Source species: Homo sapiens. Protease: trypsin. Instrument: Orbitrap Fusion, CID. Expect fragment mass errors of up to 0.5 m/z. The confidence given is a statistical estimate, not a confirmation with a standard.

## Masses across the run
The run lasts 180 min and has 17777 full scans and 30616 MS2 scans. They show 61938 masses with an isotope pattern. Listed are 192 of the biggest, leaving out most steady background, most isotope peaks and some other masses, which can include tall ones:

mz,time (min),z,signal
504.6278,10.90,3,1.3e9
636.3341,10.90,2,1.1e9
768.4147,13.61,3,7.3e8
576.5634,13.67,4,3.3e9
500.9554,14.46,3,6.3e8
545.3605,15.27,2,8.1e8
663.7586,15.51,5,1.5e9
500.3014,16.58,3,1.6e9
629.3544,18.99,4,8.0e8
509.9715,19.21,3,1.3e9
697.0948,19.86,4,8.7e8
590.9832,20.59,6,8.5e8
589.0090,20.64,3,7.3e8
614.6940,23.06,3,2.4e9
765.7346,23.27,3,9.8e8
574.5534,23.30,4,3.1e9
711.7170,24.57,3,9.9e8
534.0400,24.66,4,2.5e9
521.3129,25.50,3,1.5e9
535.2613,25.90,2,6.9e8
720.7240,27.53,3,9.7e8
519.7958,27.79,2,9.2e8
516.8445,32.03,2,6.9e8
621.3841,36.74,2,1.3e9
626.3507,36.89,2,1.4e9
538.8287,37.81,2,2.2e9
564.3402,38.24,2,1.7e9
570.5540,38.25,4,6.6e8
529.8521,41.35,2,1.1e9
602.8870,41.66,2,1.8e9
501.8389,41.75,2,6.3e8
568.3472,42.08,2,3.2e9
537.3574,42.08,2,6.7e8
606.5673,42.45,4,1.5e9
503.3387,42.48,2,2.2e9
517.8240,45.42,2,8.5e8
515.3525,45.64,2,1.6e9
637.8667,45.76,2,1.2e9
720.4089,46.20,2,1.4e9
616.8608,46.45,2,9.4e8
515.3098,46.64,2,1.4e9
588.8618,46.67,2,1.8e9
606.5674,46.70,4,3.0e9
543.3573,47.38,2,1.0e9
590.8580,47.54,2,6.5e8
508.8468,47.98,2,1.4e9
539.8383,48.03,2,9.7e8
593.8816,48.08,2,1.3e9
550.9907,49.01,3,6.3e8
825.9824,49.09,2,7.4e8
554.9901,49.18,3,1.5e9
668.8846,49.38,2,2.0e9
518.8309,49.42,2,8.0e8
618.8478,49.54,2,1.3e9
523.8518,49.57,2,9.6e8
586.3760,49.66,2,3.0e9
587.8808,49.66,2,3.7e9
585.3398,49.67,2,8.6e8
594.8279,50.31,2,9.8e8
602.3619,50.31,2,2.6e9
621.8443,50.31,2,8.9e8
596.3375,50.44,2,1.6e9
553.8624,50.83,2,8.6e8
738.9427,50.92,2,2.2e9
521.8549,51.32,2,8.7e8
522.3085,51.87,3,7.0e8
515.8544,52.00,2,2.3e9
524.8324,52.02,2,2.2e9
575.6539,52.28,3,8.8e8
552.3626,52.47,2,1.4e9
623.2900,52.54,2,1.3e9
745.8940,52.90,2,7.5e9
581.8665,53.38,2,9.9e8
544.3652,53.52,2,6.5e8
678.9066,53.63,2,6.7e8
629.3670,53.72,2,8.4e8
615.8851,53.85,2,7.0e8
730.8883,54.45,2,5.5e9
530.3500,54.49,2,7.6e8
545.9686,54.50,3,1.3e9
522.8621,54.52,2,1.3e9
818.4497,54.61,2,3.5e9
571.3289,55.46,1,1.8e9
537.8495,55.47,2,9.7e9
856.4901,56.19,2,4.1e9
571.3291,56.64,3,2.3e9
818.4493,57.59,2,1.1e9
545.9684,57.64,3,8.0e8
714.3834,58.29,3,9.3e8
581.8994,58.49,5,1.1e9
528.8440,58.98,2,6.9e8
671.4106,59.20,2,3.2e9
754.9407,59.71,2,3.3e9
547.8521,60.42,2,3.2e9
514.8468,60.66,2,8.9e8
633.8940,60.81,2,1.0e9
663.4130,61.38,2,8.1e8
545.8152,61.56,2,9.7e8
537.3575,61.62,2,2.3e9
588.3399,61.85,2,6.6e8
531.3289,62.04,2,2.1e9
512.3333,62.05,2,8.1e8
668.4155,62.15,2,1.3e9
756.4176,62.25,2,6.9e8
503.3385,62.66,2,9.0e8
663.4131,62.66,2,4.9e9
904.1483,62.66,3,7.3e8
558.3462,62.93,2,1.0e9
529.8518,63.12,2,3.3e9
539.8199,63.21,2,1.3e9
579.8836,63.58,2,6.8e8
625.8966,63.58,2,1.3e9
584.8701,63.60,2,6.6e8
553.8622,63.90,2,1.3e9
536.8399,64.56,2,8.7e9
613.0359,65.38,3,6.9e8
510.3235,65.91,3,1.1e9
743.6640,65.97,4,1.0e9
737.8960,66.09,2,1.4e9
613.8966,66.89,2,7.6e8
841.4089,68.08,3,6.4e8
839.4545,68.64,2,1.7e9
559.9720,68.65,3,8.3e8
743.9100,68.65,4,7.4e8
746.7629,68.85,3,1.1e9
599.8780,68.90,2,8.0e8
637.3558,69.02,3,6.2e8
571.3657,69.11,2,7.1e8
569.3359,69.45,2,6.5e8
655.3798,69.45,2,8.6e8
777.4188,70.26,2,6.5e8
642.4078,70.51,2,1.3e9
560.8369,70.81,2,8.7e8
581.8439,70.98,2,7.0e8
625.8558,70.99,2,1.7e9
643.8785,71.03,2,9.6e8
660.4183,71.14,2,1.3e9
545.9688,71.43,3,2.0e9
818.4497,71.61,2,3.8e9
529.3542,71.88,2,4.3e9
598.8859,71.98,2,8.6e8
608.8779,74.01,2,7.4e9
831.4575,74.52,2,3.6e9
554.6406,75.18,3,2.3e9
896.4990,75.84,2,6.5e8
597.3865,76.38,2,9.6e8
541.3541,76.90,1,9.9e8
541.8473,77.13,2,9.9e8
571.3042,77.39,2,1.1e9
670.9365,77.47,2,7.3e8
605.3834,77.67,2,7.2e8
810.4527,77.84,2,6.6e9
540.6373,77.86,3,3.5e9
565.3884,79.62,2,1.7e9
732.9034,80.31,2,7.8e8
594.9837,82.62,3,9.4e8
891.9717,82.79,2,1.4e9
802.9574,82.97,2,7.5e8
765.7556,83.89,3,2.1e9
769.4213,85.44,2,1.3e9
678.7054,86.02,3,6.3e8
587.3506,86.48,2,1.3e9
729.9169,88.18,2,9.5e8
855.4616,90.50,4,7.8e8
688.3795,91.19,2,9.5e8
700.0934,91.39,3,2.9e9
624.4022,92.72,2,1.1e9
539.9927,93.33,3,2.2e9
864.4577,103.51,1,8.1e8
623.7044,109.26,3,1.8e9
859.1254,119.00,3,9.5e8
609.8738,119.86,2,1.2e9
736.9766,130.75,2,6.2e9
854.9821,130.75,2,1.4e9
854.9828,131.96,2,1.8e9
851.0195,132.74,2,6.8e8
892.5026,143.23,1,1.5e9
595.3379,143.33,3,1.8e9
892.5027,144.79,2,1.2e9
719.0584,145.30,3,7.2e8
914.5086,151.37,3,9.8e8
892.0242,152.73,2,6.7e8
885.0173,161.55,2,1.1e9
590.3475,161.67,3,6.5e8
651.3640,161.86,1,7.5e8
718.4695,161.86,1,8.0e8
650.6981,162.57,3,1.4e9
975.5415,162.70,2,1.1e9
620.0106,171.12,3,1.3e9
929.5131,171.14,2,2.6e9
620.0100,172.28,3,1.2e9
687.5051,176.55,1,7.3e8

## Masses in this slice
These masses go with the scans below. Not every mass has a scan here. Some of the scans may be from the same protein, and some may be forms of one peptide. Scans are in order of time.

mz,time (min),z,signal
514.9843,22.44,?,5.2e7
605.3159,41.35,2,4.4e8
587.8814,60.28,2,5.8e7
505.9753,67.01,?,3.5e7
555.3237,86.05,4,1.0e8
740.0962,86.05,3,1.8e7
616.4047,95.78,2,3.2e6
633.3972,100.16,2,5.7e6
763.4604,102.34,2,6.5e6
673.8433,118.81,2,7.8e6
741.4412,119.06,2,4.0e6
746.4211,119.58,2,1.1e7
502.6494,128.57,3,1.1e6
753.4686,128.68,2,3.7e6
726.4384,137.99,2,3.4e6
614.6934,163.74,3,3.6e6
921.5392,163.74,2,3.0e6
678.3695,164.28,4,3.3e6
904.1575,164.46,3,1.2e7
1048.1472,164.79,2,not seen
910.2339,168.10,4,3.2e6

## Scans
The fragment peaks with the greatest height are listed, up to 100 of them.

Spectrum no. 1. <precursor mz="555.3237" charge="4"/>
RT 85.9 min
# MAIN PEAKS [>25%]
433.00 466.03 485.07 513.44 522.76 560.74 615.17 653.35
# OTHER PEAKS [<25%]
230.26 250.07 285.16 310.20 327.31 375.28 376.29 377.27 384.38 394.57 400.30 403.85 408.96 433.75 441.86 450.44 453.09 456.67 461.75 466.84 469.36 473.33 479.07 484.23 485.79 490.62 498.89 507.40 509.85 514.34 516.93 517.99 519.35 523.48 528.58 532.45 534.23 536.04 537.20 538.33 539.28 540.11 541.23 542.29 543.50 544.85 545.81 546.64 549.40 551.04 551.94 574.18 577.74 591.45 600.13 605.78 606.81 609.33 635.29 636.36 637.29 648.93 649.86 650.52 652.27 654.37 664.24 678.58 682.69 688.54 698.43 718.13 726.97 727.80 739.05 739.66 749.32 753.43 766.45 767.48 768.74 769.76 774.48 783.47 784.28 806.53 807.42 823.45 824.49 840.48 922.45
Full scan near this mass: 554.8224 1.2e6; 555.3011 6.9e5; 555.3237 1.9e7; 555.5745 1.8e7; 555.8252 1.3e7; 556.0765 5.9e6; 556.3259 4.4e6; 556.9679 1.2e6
Peptide: [TMT6plex]-RPAILTYHDVGLNYK[TMT6plex], 0.99
Protein: Protein NDRG2 (NDRG2, Q9UN36)
Labelled peaks: 376.29: y1, 377.27: y1 13C, 433.00: b9(3+), 466.03: b10(3+), 485.07: b11(3+), 519.35: y7(2+), 522.76: b7(2+) or b12(3+), 539.28: y2, 540.11: y2 13C, 551.04: parent-H2O(4+), 560.74: b13(3+), 591.45: b8(2+), 615.17: b14(3+), 636.36: y3-NH3, 637.29: y3-NH3 13C, 648.93: b9(2+), 653.35: y3, 654.37: y3 13C, 698.43: b10(2+), 726.97: b11(2+), 766.45: y4, 767.48: y4 13C, 783.47: b12(2+), 823.45: y5, 824.49: y5 13C, 840.48: b13(2+)

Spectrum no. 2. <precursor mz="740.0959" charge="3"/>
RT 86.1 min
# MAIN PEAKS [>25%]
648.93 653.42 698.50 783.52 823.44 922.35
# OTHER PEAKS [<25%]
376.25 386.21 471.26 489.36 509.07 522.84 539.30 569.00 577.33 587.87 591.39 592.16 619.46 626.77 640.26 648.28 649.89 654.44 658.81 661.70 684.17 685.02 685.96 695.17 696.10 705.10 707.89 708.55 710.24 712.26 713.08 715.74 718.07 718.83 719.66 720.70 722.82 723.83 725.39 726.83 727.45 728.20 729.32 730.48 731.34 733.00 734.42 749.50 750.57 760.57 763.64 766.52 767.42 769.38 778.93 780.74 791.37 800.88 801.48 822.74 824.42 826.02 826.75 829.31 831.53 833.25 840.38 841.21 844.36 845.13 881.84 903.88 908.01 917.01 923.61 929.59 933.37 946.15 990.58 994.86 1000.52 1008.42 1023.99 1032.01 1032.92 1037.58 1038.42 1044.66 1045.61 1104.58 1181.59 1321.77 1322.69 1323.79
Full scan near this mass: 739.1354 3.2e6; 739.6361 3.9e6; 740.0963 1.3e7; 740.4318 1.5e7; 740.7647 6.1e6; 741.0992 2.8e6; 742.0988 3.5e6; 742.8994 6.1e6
Same neutral mass as scan 1, in a different charge state and at about the same time. The peaks in common include scan 1's b11(2+), b12(2+), b13(2+), y1, y2, y3, y4 and y5.
Peptide: [TMT6plex]-RPAILTYHDVGLNYK[TMT6plex], 0.99
Protein: Protein NDRG2 (NDRG2, Q9UN36)
Labelled peaks: 376.25: y1, 386.21: b1, 539.30: y2, 587.87: y8(2+), 591.39: b8(2+), 648.93: b9(2+), 653.42: y3, 654.44: y3 13C, 698.50: b10(2+), 726.83: b11(2+), 734.42: parent-H2O(3+), 749.50: y4-NH3, 750.57: y4-NH3 13C, 766.52: y4, 783.52: b12(2+), 823.44: y5, 824.42: y5 13C, 840.38: b13(2+), 908.01: y14-H2O(2+), 917.01: y14(2+), 922.35: b14(2+) or y6, 1037.58: y7, 1038.42: y7 13C, 1044.66: b7, 1181.59: b8

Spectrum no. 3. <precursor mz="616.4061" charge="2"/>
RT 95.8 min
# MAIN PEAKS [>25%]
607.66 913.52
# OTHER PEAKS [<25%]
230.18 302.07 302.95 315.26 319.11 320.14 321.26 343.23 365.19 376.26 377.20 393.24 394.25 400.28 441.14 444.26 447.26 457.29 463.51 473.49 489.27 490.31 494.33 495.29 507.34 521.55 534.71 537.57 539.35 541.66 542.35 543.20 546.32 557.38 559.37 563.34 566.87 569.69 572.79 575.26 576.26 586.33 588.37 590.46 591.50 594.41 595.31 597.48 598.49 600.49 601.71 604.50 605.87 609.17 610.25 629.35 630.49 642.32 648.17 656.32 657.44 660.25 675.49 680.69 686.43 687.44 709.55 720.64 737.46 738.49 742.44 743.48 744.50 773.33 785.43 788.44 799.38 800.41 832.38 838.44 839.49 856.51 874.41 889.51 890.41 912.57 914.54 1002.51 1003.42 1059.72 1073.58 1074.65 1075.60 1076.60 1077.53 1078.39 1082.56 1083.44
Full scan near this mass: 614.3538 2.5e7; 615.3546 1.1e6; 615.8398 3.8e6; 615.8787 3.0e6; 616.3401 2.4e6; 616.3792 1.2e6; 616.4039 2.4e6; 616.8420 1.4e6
Peptide: [TMT6plex]-ITLEVAK[TMT6plex], 0.99
Protein: V-type proton ATPase catalytic subunit A (ATP6V1A, P38606)
Labelled peaks: 315.26: a1, 343.23: b1, 376.26: y1, 377.20: y1 13C, 444.26: b2, 447.26: y2, 539.35: b3-H2O, 546.32: y3, 557.38: b3, 607.66: parent-H2O(2+), 657.44: y4-H2O, 675.49: y4, 686.43: b4, 687.44: b4 13C, 785.43: b5, 788.44: y5, 838.44: b6-H2O, 856.51: b6, 889.51: y6, 890.41: y6 13C

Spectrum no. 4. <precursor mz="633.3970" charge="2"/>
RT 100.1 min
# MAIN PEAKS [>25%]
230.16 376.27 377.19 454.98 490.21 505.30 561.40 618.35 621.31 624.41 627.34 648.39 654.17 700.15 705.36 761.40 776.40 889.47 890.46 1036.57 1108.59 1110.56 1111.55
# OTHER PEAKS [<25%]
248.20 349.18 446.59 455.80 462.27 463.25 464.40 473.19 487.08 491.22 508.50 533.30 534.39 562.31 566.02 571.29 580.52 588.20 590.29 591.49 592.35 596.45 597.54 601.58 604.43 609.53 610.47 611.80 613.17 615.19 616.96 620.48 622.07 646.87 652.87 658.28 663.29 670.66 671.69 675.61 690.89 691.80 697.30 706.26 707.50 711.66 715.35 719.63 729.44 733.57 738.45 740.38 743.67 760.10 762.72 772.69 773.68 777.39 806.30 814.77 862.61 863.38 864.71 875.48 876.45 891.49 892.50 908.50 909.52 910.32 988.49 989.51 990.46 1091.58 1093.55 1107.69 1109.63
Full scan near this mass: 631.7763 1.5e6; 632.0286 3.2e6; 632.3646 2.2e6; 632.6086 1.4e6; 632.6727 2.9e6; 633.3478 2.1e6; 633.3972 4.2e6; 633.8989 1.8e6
Peptide: [TMT6plex]-FIASIEK[TMT6plex], 0.99
Protein: Nesprin-2 (SYNE2, Q8WXH0)
Labelled peaks: 349.18: a1, 376.27: y1, 377.19: b1, 462.27: a2, 490.21: b2, 491.22: b2 13C, 505.30: y2, 533.30: a3, 561.40: b3, 562.31: b3 13C, 618.35: y3, 624.41: parent-H2O(2+), 648.39: b4, 705.36: y4, 706.26: y4 13C, 761.40: b5, 776.40: y5, 777.39: y5 13C, 889.47: y6

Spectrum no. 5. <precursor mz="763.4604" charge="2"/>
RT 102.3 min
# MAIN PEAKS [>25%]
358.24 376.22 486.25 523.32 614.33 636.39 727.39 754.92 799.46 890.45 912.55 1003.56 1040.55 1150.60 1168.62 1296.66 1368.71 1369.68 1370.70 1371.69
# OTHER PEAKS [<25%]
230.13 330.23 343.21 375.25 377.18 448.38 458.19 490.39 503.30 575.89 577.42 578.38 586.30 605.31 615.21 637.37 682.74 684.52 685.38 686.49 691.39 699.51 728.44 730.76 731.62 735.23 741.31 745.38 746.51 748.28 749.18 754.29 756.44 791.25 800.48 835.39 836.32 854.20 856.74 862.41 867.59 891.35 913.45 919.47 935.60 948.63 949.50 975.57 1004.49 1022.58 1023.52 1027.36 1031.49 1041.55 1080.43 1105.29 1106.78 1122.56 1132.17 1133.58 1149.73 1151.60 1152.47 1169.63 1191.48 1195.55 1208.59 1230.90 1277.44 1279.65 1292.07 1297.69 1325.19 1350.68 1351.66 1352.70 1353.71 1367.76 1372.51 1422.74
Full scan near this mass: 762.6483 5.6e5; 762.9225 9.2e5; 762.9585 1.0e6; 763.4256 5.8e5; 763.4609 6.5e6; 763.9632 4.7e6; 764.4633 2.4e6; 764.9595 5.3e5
Peptide: [TMT6plex]-QQQLYIFK[TMT6plex], 0.99
Protein: Matrix metalloproteinase-28 (MMP28, Q9H239)
Labelled peaks: 330.23: a1, 358.24: b1, 376.22: y1, 377.18: y1 13C, 458.19: a2, 486.25: b2, 523.32: y2, 586.30: a3, 614.33: b3, 615.21: b3 13C, 636.39: y3, 637.37: y3 13C, 727.39: b4, 728.44: b4 13C, 754.29: parent-H2O(2+), 799.46: y4, 800.48: y4 13C, 862.41: a5, 890.45: b5, 891.35: b5 13C, 912.55: y5, 913.45: y5 13C, 975.57: a6, 1003.56: b6, 1004.49: b6 13C, 1022.58: y6-H2O, 1023.52: y6-NH3, 1040.55: y6, 1041.55: y6 13C, 1133.58: b7-NH3, 1150.60: b7, 1168.62: y7, 1169.63: y7 13C

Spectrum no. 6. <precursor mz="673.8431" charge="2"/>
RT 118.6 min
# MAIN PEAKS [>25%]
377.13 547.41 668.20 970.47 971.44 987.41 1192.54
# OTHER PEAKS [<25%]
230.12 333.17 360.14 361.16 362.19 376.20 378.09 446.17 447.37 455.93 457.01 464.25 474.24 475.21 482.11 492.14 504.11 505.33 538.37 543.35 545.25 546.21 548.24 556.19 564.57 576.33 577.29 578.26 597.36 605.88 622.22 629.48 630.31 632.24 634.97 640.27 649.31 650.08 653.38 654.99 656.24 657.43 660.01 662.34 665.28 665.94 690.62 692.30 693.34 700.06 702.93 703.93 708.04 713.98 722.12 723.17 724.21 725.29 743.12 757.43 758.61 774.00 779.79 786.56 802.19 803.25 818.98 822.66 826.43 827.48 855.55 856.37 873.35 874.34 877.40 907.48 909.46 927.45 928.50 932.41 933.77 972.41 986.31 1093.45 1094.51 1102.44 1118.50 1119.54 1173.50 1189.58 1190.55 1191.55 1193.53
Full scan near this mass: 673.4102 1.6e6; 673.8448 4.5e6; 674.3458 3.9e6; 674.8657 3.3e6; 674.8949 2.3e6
Peptide: [TMT6plex]-MIAFYDMAR, 0.99
Protein: V-type proton ATPase catalytic subunit A (ATP6V1A, P38606)
Labelled peaks: 333.17: a1, 360.14: y3-NH3, 361.16: b1, 362.19: b1 13C, 377.13: y3, 378.09: y3 13C, 446.17: a2, 474.24: b2, 492.14: y4, 545.25: b3, 692.30: b4, 693.34: b4 13C, 855.55: b5, 873.35: y7, 970.47: b6

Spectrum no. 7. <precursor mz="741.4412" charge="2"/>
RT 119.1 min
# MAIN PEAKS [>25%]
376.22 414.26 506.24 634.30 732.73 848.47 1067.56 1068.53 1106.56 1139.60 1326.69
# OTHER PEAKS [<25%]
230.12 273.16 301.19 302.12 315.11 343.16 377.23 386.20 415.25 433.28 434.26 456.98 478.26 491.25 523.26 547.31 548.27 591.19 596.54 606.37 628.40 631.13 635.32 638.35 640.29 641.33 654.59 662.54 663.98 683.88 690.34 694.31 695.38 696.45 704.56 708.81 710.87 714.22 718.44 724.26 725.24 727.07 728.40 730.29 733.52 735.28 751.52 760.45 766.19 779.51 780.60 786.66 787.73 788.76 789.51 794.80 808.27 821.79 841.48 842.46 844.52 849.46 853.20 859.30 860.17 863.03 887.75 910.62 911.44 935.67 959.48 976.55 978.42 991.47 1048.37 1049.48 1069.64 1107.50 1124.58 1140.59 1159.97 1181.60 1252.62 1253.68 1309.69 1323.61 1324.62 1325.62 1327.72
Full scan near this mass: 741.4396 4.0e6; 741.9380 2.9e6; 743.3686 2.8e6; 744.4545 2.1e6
Peptide: [TMT6plex]-LYQPLFDK[TMT6plex], 0.99
Protein: Nucleosome assembly protein 1-like 4 (NAP1L4, Q99733) (or a close relative)
Labelled peaks: 315.11: a1, 343.16: b1, 376.22: y1, 377.23: y1 13C, 478.26: a2, 491.25: y2, 506.24: b2, 606.37: a3, 634.30: b3, 635.32: b3 13C, 638.35: y3, 732.73: parent-H2O(2+), 751.52: y4, 844.52: b5, 848.47: y5, 849.46: y5 13C, 959.48: y6-NH3, 976.55: y6, 991.47: b6, 1106.56: b7, 1107.50: b7 13C, 1139.60: y7, 1140.59: y7 13C

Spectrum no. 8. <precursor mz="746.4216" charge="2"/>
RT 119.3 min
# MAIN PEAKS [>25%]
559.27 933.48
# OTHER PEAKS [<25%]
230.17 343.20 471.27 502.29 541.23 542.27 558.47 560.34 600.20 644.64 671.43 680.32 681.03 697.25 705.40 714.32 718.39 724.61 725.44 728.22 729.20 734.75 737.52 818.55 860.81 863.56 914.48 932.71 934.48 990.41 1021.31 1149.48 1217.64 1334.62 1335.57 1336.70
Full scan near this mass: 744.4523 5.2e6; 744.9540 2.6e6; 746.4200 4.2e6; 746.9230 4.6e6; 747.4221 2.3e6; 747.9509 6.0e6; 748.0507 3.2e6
Peptide: [TMT6plex]-LQSFLDPSVTR, 0.99
Protein: Formin-like protein 3 (FMNL3, Q8IVF7)
Labelled peaks: 343.20: b1, 471.27: b2, 558.47: b3, 559.27: y5, 560.34: y5 13C, 705.40: b4, 737.52: parent-H2O(2+), 818.55: b5, 933.48: b6, 934.48: y8, 1149.48: y10

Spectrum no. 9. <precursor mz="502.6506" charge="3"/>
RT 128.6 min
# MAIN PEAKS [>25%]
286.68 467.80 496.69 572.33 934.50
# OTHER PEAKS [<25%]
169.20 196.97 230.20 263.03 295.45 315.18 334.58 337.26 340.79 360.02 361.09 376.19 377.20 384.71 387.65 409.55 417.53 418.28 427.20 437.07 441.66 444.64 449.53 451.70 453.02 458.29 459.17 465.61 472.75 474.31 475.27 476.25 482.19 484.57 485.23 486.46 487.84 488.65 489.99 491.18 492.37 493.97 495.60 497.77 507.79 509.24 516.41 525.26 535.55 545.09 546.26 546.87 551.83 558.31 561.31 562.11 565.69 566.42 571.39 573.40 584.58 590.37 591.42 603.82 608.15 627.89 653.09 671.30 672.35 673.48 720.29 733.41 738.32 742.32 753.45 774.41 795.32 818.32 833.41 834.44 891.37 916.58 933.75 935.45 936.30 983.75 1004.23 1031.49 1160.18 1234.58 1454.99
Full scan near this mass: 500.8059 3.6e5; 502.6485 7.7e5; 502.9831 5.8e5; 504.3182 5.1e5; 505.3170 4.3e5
Peptide: [TMT6plex]-VYLDLTPVK[TMT6plex], 0.99
Protein: Actin filament-associated protein 1-like 2 (AFAP1L2, Q8N4X5)
Labelled peaks: 286.68: y3(2+), 337.26: y4(2+), 376.19: y1, 377.20: y1 13C, 417.53: b5(2+), 451.70: y6(2+), 458.29: y2-NH3, 459.17: y2-NH3 13C, 467.80: b6(2+), 475.27: y2, 476.25: y2 13C, 496.69: parent-H2O(3+), 516.41: b7(2+), 565.69: b8(2+), 572.33: y3, 573.40: y3 13C, 720.29: b4, 833.41: b5, 834.44: b5 13C, 934.50: b6, 935.45: b6 13C, 1031.49: b7

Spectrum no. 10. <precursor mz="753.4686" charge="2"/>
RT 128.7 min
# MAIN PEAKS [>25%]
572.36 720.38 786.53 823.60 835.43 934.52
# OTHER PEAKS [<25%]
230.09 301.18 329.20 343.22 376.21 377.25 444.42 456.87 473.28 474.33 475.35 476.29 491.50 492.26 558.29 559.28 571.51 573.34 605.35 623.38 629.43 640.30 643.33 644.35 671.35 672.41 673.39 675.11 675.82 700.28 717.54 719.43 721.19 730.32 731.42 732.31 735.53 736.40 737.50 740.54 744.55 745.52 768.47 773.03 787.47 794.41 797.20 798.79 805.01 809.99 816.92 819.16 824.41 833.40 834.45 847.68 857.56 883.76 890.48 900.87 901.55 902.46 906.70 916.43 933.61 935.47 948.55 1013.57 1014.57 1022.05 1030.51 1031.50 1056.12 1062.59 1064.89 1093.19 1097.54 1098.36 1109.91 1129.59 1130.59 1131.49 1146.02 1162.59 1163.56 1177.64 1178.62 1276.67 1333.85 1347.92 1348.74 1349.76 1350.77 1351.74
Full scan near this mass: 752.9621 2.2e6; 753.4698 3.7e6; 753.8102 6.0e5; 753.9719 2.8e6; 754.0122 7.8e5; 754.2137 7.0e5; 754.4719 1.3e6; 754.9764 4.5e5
The same neutral mass as scan 9, in a different charge state and at about the same time. Shared peaks include that scan's b4, b5, b6, b7, y1, y2 and y3.
Peptide: [TMT6plex]-VYLDLTPVK[TMT6plex], 0.99
Protein: Actin filament-associated protein 1-like 2 (AFAP1L2, Q8N4X5)
Labelled peaks: 301.18: a1, 329.20: b1, 376.21: y1, 377.25: y1 13C, 475.35: y2, 492.26: b2, 572.36: y3, 573.34: y3 13C, 605.35: b3, 673.39: y4, 720.38: b4, 721.19: b4 13C, 744.55: parent-H2O(2+), 768.47: y5-H2O, 786.53: y5, 787.47: y5 13C, 833.40: b5, 901.55: y6, 902.46: y6 13C, 916.43: b6-H2O, 934.52: b6, 935.47: b6 13C, 1013.57: b7-H2O, 1014.57: y7, 1031.50: b7, 1130.59: b8, 1131.49: b8 13C, 1177.64: y8, 1178.62: y8 13C

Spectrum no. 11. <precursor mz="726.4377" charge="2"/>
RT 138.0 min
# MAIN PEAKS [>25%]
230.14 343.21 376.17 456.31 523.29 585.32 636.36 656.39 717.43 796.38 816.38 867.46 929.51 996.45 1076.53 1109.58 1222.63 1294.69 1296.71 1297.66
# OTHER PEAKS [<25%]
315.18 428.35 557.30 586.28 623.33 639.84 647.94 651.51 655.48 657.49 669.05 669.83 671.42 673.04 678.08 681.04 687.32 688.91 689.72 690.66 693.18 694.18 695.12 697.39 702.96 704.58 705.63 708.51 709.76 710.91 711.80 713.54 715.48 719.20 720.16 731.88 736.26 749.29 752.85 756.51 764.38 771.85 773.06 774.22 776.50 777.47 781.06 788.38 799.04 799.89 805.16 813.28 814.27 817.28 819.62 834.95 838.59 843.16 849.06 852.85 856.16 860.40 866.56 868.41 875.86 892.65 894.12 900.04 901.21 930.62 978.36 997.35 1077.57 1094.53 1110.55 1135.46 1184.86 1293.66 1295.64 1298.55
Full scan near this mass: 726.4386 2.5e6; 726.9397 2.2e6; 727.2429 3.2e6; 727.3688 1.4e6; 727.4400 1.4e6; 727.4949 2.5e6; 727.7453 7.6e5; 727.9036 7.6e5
Peptide: [TMT6plex]-LLEAC[Carbamidomethyl]IFK[TMT6plex], 0.99
Protein: Nesprin-2 (SYNE2, Q8WXH0)
Labelled peaks: 315.18: a1, 343.21: b1, 376.17: y1, 428.35: a2, 456.31: b2, 523.29: y2, 557.30: a3, 585.32: b3, 586.28: b3 13C, 636.36: y3, 656.39: b4, 657.49: b4 13C, 717.43: parent-H2O(2+), 788.38: a5, 796.38: y4, 816.38: b5, 817.28: b5 13C, 867.46: y5, 868.41: y5 13C, 929.51: b6, 930.62: b6 13C, 996.45: y6, 997.35: y6 13C, 1076.53: b7, 1077.57: b7 13C, 1109.58: y7, 1110.55: y7 13C

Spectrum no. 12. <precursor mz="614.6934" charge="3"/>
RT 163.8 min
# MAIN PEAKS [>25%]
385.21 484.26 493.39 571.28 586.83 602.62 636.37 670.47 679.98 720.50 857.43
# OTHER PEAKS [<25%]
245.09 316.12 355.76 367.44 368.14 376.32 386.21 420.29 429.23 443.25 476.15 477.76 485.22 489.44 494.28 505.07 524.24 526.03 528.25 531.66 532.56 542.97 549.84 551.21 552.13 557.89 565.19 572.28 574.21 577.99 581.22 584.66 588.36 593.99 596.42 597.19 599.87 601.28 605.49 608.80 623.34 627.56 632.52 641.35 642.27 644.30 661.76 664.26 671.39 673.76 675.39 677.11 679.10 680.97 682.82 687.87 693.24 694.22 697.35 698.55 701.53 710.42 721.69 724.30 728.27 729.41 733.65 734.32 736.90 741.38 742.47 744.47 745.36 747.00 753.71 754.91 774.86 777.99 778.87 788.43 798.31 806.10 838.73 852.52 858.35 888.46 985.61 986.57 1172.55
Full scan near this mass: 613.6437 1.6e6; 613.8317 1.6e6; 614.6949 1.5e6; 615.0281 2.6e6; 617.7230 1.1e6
Peptide: [TMT6plex]-ALNISEPFAVSVPLR, 0.99
Protein: Rho GTPase-activating protein 31 (ARHGAP31, Q2M1Z3)
Labelled peaks: 385.21: y3, 484.26: y4, 485.22: y4 13C, 493.39: y9(2+), 528.25: b3, 551.21: b8(2+), 571.28: y5, 572.28: y5 13C, 586.83: b9(2+), 601.28: y11(2+), 608.80: parent-H2O(3+), 623.34: b4-H2O, 636.37: b10(2+), 641.35: b4, 642.27: b4 13C, 670.47: y6, 671.39: y6 13C, 679.98: b11(2+), 710.42: b5-H2O, 720.50: b12-H2O(2+), 728.27: b5, 729.41: b12(2+), 741.38: y7, 857.43: b6, 858.35: b6 13C, 888.46: y8, 985.61: y9, 986.57: y9 13C, 1172.55: b9

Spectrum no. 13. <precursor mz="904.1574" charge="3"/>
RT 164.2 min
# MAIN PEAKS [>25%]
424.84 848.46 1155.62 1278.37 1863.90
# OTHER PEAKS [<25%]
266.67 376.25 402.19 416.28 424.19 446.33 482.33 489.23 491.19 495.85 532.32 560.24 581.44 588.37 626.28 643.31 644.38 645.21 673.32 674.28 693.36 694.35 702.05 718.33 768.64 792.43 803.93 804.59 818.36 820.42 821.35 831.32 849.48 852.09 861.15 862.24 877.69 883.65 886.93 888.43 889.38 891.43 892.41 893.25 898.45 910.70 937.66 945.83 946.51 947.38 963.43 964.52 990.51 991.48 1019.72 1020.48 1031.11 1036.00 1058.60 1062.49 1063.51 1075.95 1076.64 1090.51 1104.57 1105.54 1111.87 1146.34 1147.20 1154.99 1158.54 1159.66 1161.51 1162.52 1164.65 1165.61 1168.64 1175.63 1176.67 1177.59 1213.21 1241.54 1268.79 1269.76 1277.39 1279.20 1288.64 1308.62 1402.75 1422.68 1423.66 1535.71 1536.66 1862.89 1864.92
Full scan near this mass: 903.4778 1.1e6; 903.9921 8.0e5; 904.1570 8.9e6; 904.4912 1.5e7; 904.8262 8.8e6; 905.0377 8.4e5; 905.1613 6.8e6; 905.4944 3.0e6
Peptide: [TMT6plex]-GDSALFAVNGFNILVDGGSDRK[TMT6plex], 0.99
Protein: Microtubule-associated protein 1A (MAP1A, P78559)
Labelled peaks: 266.67: y2(2+), 376.25: y1, 402.19: b2, 424.84: y6(2+), 482.33: y7(2+), 489.23: b3, 532.32: y2, 560.24: b4, 581.44: b10(2+), 588.37: y9(2+), 673.32: b5, 674.28: b5 13C, 702.05: y11(2+), 768.64: b13(2+), 792.43: a6, 803.93: y13(2+), 820.42: b6, 821.35: b6 13C, 848.46: y6, 849.48: y6 13C, 861.15: y14(2+), 891.43: b7, 910.70: y15(2+), 945.83: y16(2+), 963.43: y7, 964.52: y7 13C, 990.51: b8, 991.48: b8 13C, 1019.72: y17(2+), 1062.49: y8, 1063.51: y8 13C, 1104.57: b9, 1105.54: b9 13C, 1155.62: y20(2+), 1161.51: b10, 1162.52: b10 13C, 1175.63: y9, 1176.67: y9 13C, 1288.64: y10, 1308.62: b11, 1402.75: y11, 1422.68: b12, 1423.66: b12 13C, 1535.71: b13, 1536.66: b13 13C, 1862.89: b16, 1863.90: b16 13C

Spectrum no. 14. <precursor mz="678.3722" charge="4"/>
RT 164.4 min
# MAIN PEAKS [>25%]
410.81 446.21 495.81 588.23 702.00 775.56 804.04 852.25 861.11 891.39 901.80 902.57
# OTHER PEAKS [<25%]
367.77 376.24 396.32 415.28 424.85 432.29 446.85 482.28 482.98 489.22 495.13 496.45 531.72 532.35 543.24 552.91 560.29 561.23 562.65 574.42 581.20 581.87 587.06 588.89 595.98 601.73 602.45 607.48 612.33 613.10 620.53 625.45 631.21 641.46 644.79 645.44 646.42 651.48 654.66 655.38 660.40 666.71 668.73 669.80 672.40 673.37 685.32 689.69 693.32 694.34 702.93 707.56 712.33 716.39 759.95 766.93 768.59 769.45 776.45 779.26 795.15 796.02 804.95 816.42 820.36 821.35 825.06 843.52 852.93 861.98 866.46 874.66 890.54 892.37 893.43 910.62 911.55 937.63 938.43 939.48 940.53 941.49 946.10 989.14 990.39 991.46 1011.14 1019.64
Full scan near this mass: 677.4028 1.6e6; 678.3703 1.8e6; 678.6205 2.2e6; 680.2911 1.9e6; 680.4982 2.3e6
Same neutral mass as scan 13, in a different charge state and at about the same time. Shared peaks include scan 13's y2, y6(2+), y7(2+), y11(2+), y13(2+), y14(2+), y15(2+) and y16(2+).
Peptide: [TMT6plex]-GDSALFAVNGFNILVDGGSDRK[TMT6plex], 0.99
Protein: Microtubule-associated protein 1A (MAP1A, P78559)
Labelled peaks: 376.24: y1, 410.81: b6(2+), 424.85: y6(2+), 446.21: b7(2+), 482.28: y7(2+), 489.22: b3, 495.81: b8(2+), 532.35: y2, 560.29: b4, 561.23: b4 13C, 574.42: y14(3+), 607.48: y15(3+), 631.21: y16(3+), 673.37: b5, 702.00: y11(2+), 768.59: b13(2+), 775.56: y12(2+), 804.04: y13(2+), 820.36: b6, 821.35: b6 13C, 825.06: b14(2+), 861.11: y14(2+), 874.66: b15(2+), 891.39: b7, 892.37: b7 13C, 910.62: y15(2+), 946.10: y16(2+), 990.39: b8, 991.46: b8 13C

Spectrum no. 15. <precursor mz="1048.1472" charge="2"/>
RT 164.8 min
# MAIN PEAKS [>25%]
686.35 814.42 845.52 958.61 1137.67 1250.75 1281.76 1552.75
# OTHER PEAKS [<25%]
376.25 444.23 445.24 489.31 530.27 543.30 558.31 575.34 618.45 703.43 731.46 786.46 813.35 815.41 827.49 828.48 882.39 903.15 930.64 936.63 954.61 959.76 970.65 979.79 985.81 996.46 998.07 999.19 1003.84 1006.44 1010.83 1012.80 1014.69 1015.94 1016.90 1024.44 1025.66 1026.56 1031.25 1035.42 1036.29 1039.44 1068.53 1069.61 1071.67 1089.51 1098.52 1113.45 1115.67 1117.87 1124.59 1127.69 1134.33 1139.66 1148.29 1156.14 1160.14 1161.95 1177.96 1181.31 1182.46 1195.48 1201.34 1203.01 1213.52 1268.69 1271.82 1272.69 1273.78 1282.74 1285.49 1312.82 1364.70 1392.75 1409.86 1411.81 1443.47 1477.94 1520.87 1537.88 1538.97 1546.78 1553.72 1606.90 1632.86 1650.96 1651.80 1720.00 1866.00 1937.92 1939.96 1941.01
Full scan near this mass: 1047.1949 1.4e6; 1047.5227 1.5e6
Peptide: [TMT6plex]-SQLQQPLLINLEIK[TMT6plex], 0.99
Protein: Nesprin-2 (SYNE2, Q8WXH0)
Labelled peaks: 376.25: y1, 445.24: b2, 489.31: y2, 530.27: a3, 558.31: b3, 618.45: y3, 686.35: b4, 731.46: y4, 786.46: a5, 814.42: b5, 815.41: b5 13C, 827.49: y5-H2O, 845.52: y5, 958.61: y6, 959.76: y6 13C, 1024.44: b7, 1039.44: parent-H2O(2+), 1071.67: y7, 1137.67: b8, 1250.75: b9, 1281.76: y9, 1282.74: y9 13C, 1364.70: b10, 1392.75: y10-NH3, 1409.86: y10, 1477.94: b11, 1520.87: y11-NH3, 1537.88: y11, 1538.97: y11 13C, 1606.90: b12, 1650.96: y12, 1651.80: y12 13C, 1720.00: b13

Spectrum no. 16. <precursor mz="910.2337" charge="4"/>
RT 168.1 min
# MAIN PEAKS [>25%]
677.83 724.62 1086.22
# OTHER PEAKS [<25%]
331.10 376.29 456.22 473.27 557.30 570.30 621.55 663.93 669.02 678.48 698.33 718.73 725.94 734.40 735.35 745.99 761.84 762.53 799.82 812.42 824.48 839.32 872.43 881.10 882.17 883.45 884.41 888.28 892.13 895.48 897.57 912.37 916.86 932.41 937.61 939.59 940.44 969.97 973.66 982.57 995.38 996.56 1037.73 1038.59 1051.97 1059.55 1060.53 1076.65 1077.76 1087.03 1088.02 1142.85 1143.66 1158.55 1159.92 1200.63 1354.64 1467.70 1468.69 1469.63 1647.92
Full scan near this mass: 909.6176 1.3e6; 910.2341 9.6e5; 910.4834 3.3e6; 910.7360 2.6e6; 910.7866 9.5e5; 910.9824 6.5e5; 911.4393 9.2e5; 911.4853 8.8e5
Peptide: [TMT6plex]-DQPQNVSENLLPQNAPNYWYLQGLIHK[TMT6plex], 0.99
Protein: Interferon-induced protein with tetratricopeptide repeats 3 (IFIT3, O14879)
Labelled peaks: 677.83: b10(2+), 724.62: y16(3+), 734.40: b11(2+), 812.42: b5, 881.10: y12(2+) or y20(3+), 883.45: a6, 916.86: y13(2+), 939.59: b15(2+), 973.66: y14(2+), 1086.22: y16(2+), 1142.85: y17(2+), 1354.64: b10, 1467.70: b11, 1468.69: b11 13C

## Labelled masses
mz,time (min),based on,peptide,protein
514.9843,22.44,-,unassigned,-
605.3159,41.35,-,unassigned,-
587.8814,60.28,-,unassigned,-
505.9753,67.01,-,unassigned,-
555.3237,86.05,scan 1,[TMT6plex]-RPAILTYHDVGLNYK[TMT6plex],NDRG2
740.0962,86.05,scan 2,[TMT6plex]-RPAILTYHDVGLNYK[TMT6plex],NDRG2
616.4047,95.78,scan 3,[TMT6plex]-ITLEVAK[TMT6plex],ATP6V1A
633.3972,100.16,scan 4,[TMT6plex]-FIASIEK[TMT6plex],SYNE2
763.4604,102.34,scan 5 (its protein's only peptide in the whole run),[TMT6plex]-QQQLYIFK[TMT6plex],MMP28 (rests on one peptide)
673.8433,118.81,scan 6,[TMT6plex]-MIAFYDMAR,ATP6V1A
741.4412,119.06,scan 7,[TMT6plex]-LYQPLFDK[TMT6plex],NAP1L4 (or a close relative)
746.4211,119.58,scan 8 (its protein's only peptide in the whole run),[TMT6plex]-LQSFLDPSVTR,FMNL3 (rests on one peptide)
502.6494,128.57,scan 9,[TMT6plex]-VYLDLTPVK[TMT6plex],AFAP1L2
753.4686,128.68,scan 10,[TMT6plex]-VYLDLTPVK[TMT6plex],AFAP1L2
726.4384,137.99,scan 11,[TMT6plex]-LLEAC[Carbamidomethyl]IFK[TMT6plex],SYNE2
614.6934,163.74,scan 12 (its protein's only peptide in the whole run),[TMT6plex]-ALNISEPFAVSVPLR,ARHGAP31 (rests on one peptide)
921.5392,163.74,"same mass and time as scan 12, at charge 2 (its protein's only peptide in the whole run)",[TMT6plex]-ALNISEPFAVSVPLR,ARHGAP31 (rests on one peptide)
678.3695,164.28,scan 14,[TMT6plex]-GDSALFAVNGFNILVDGGSDRK[TMT6plex],MAP1A
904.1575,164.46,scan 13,[TMT6plex]-GDSALFAVNGFNILVDGGSDRK[TMT6plex],MAP1A
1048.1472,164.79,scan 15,[TMT6plex]-SQLQQPLLINLEIK[TMT6plex],SYNE2
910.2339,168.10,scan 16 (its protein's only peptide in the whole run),[TMT6plex]-DQPQNVSENLLPQNAPNYWYLQGLIHK[TMT6plex],IFIT3 (rests on one peptide)

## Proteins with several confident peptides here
- Scans 3 and 6: 2 peptides of V-type proton ATPase catalytic subunit A (ATP6V1A, P38606). These scans cover residues 507-513 and 544-552 of its 617 residues.
- Scans 4, 11 and 15: 3 peptides of Nesprin-2 (SYNE2, Q8WXH0). These scans cover residues 1428-1435, 2563-2569 and 3170-3183 of its 6885 residues.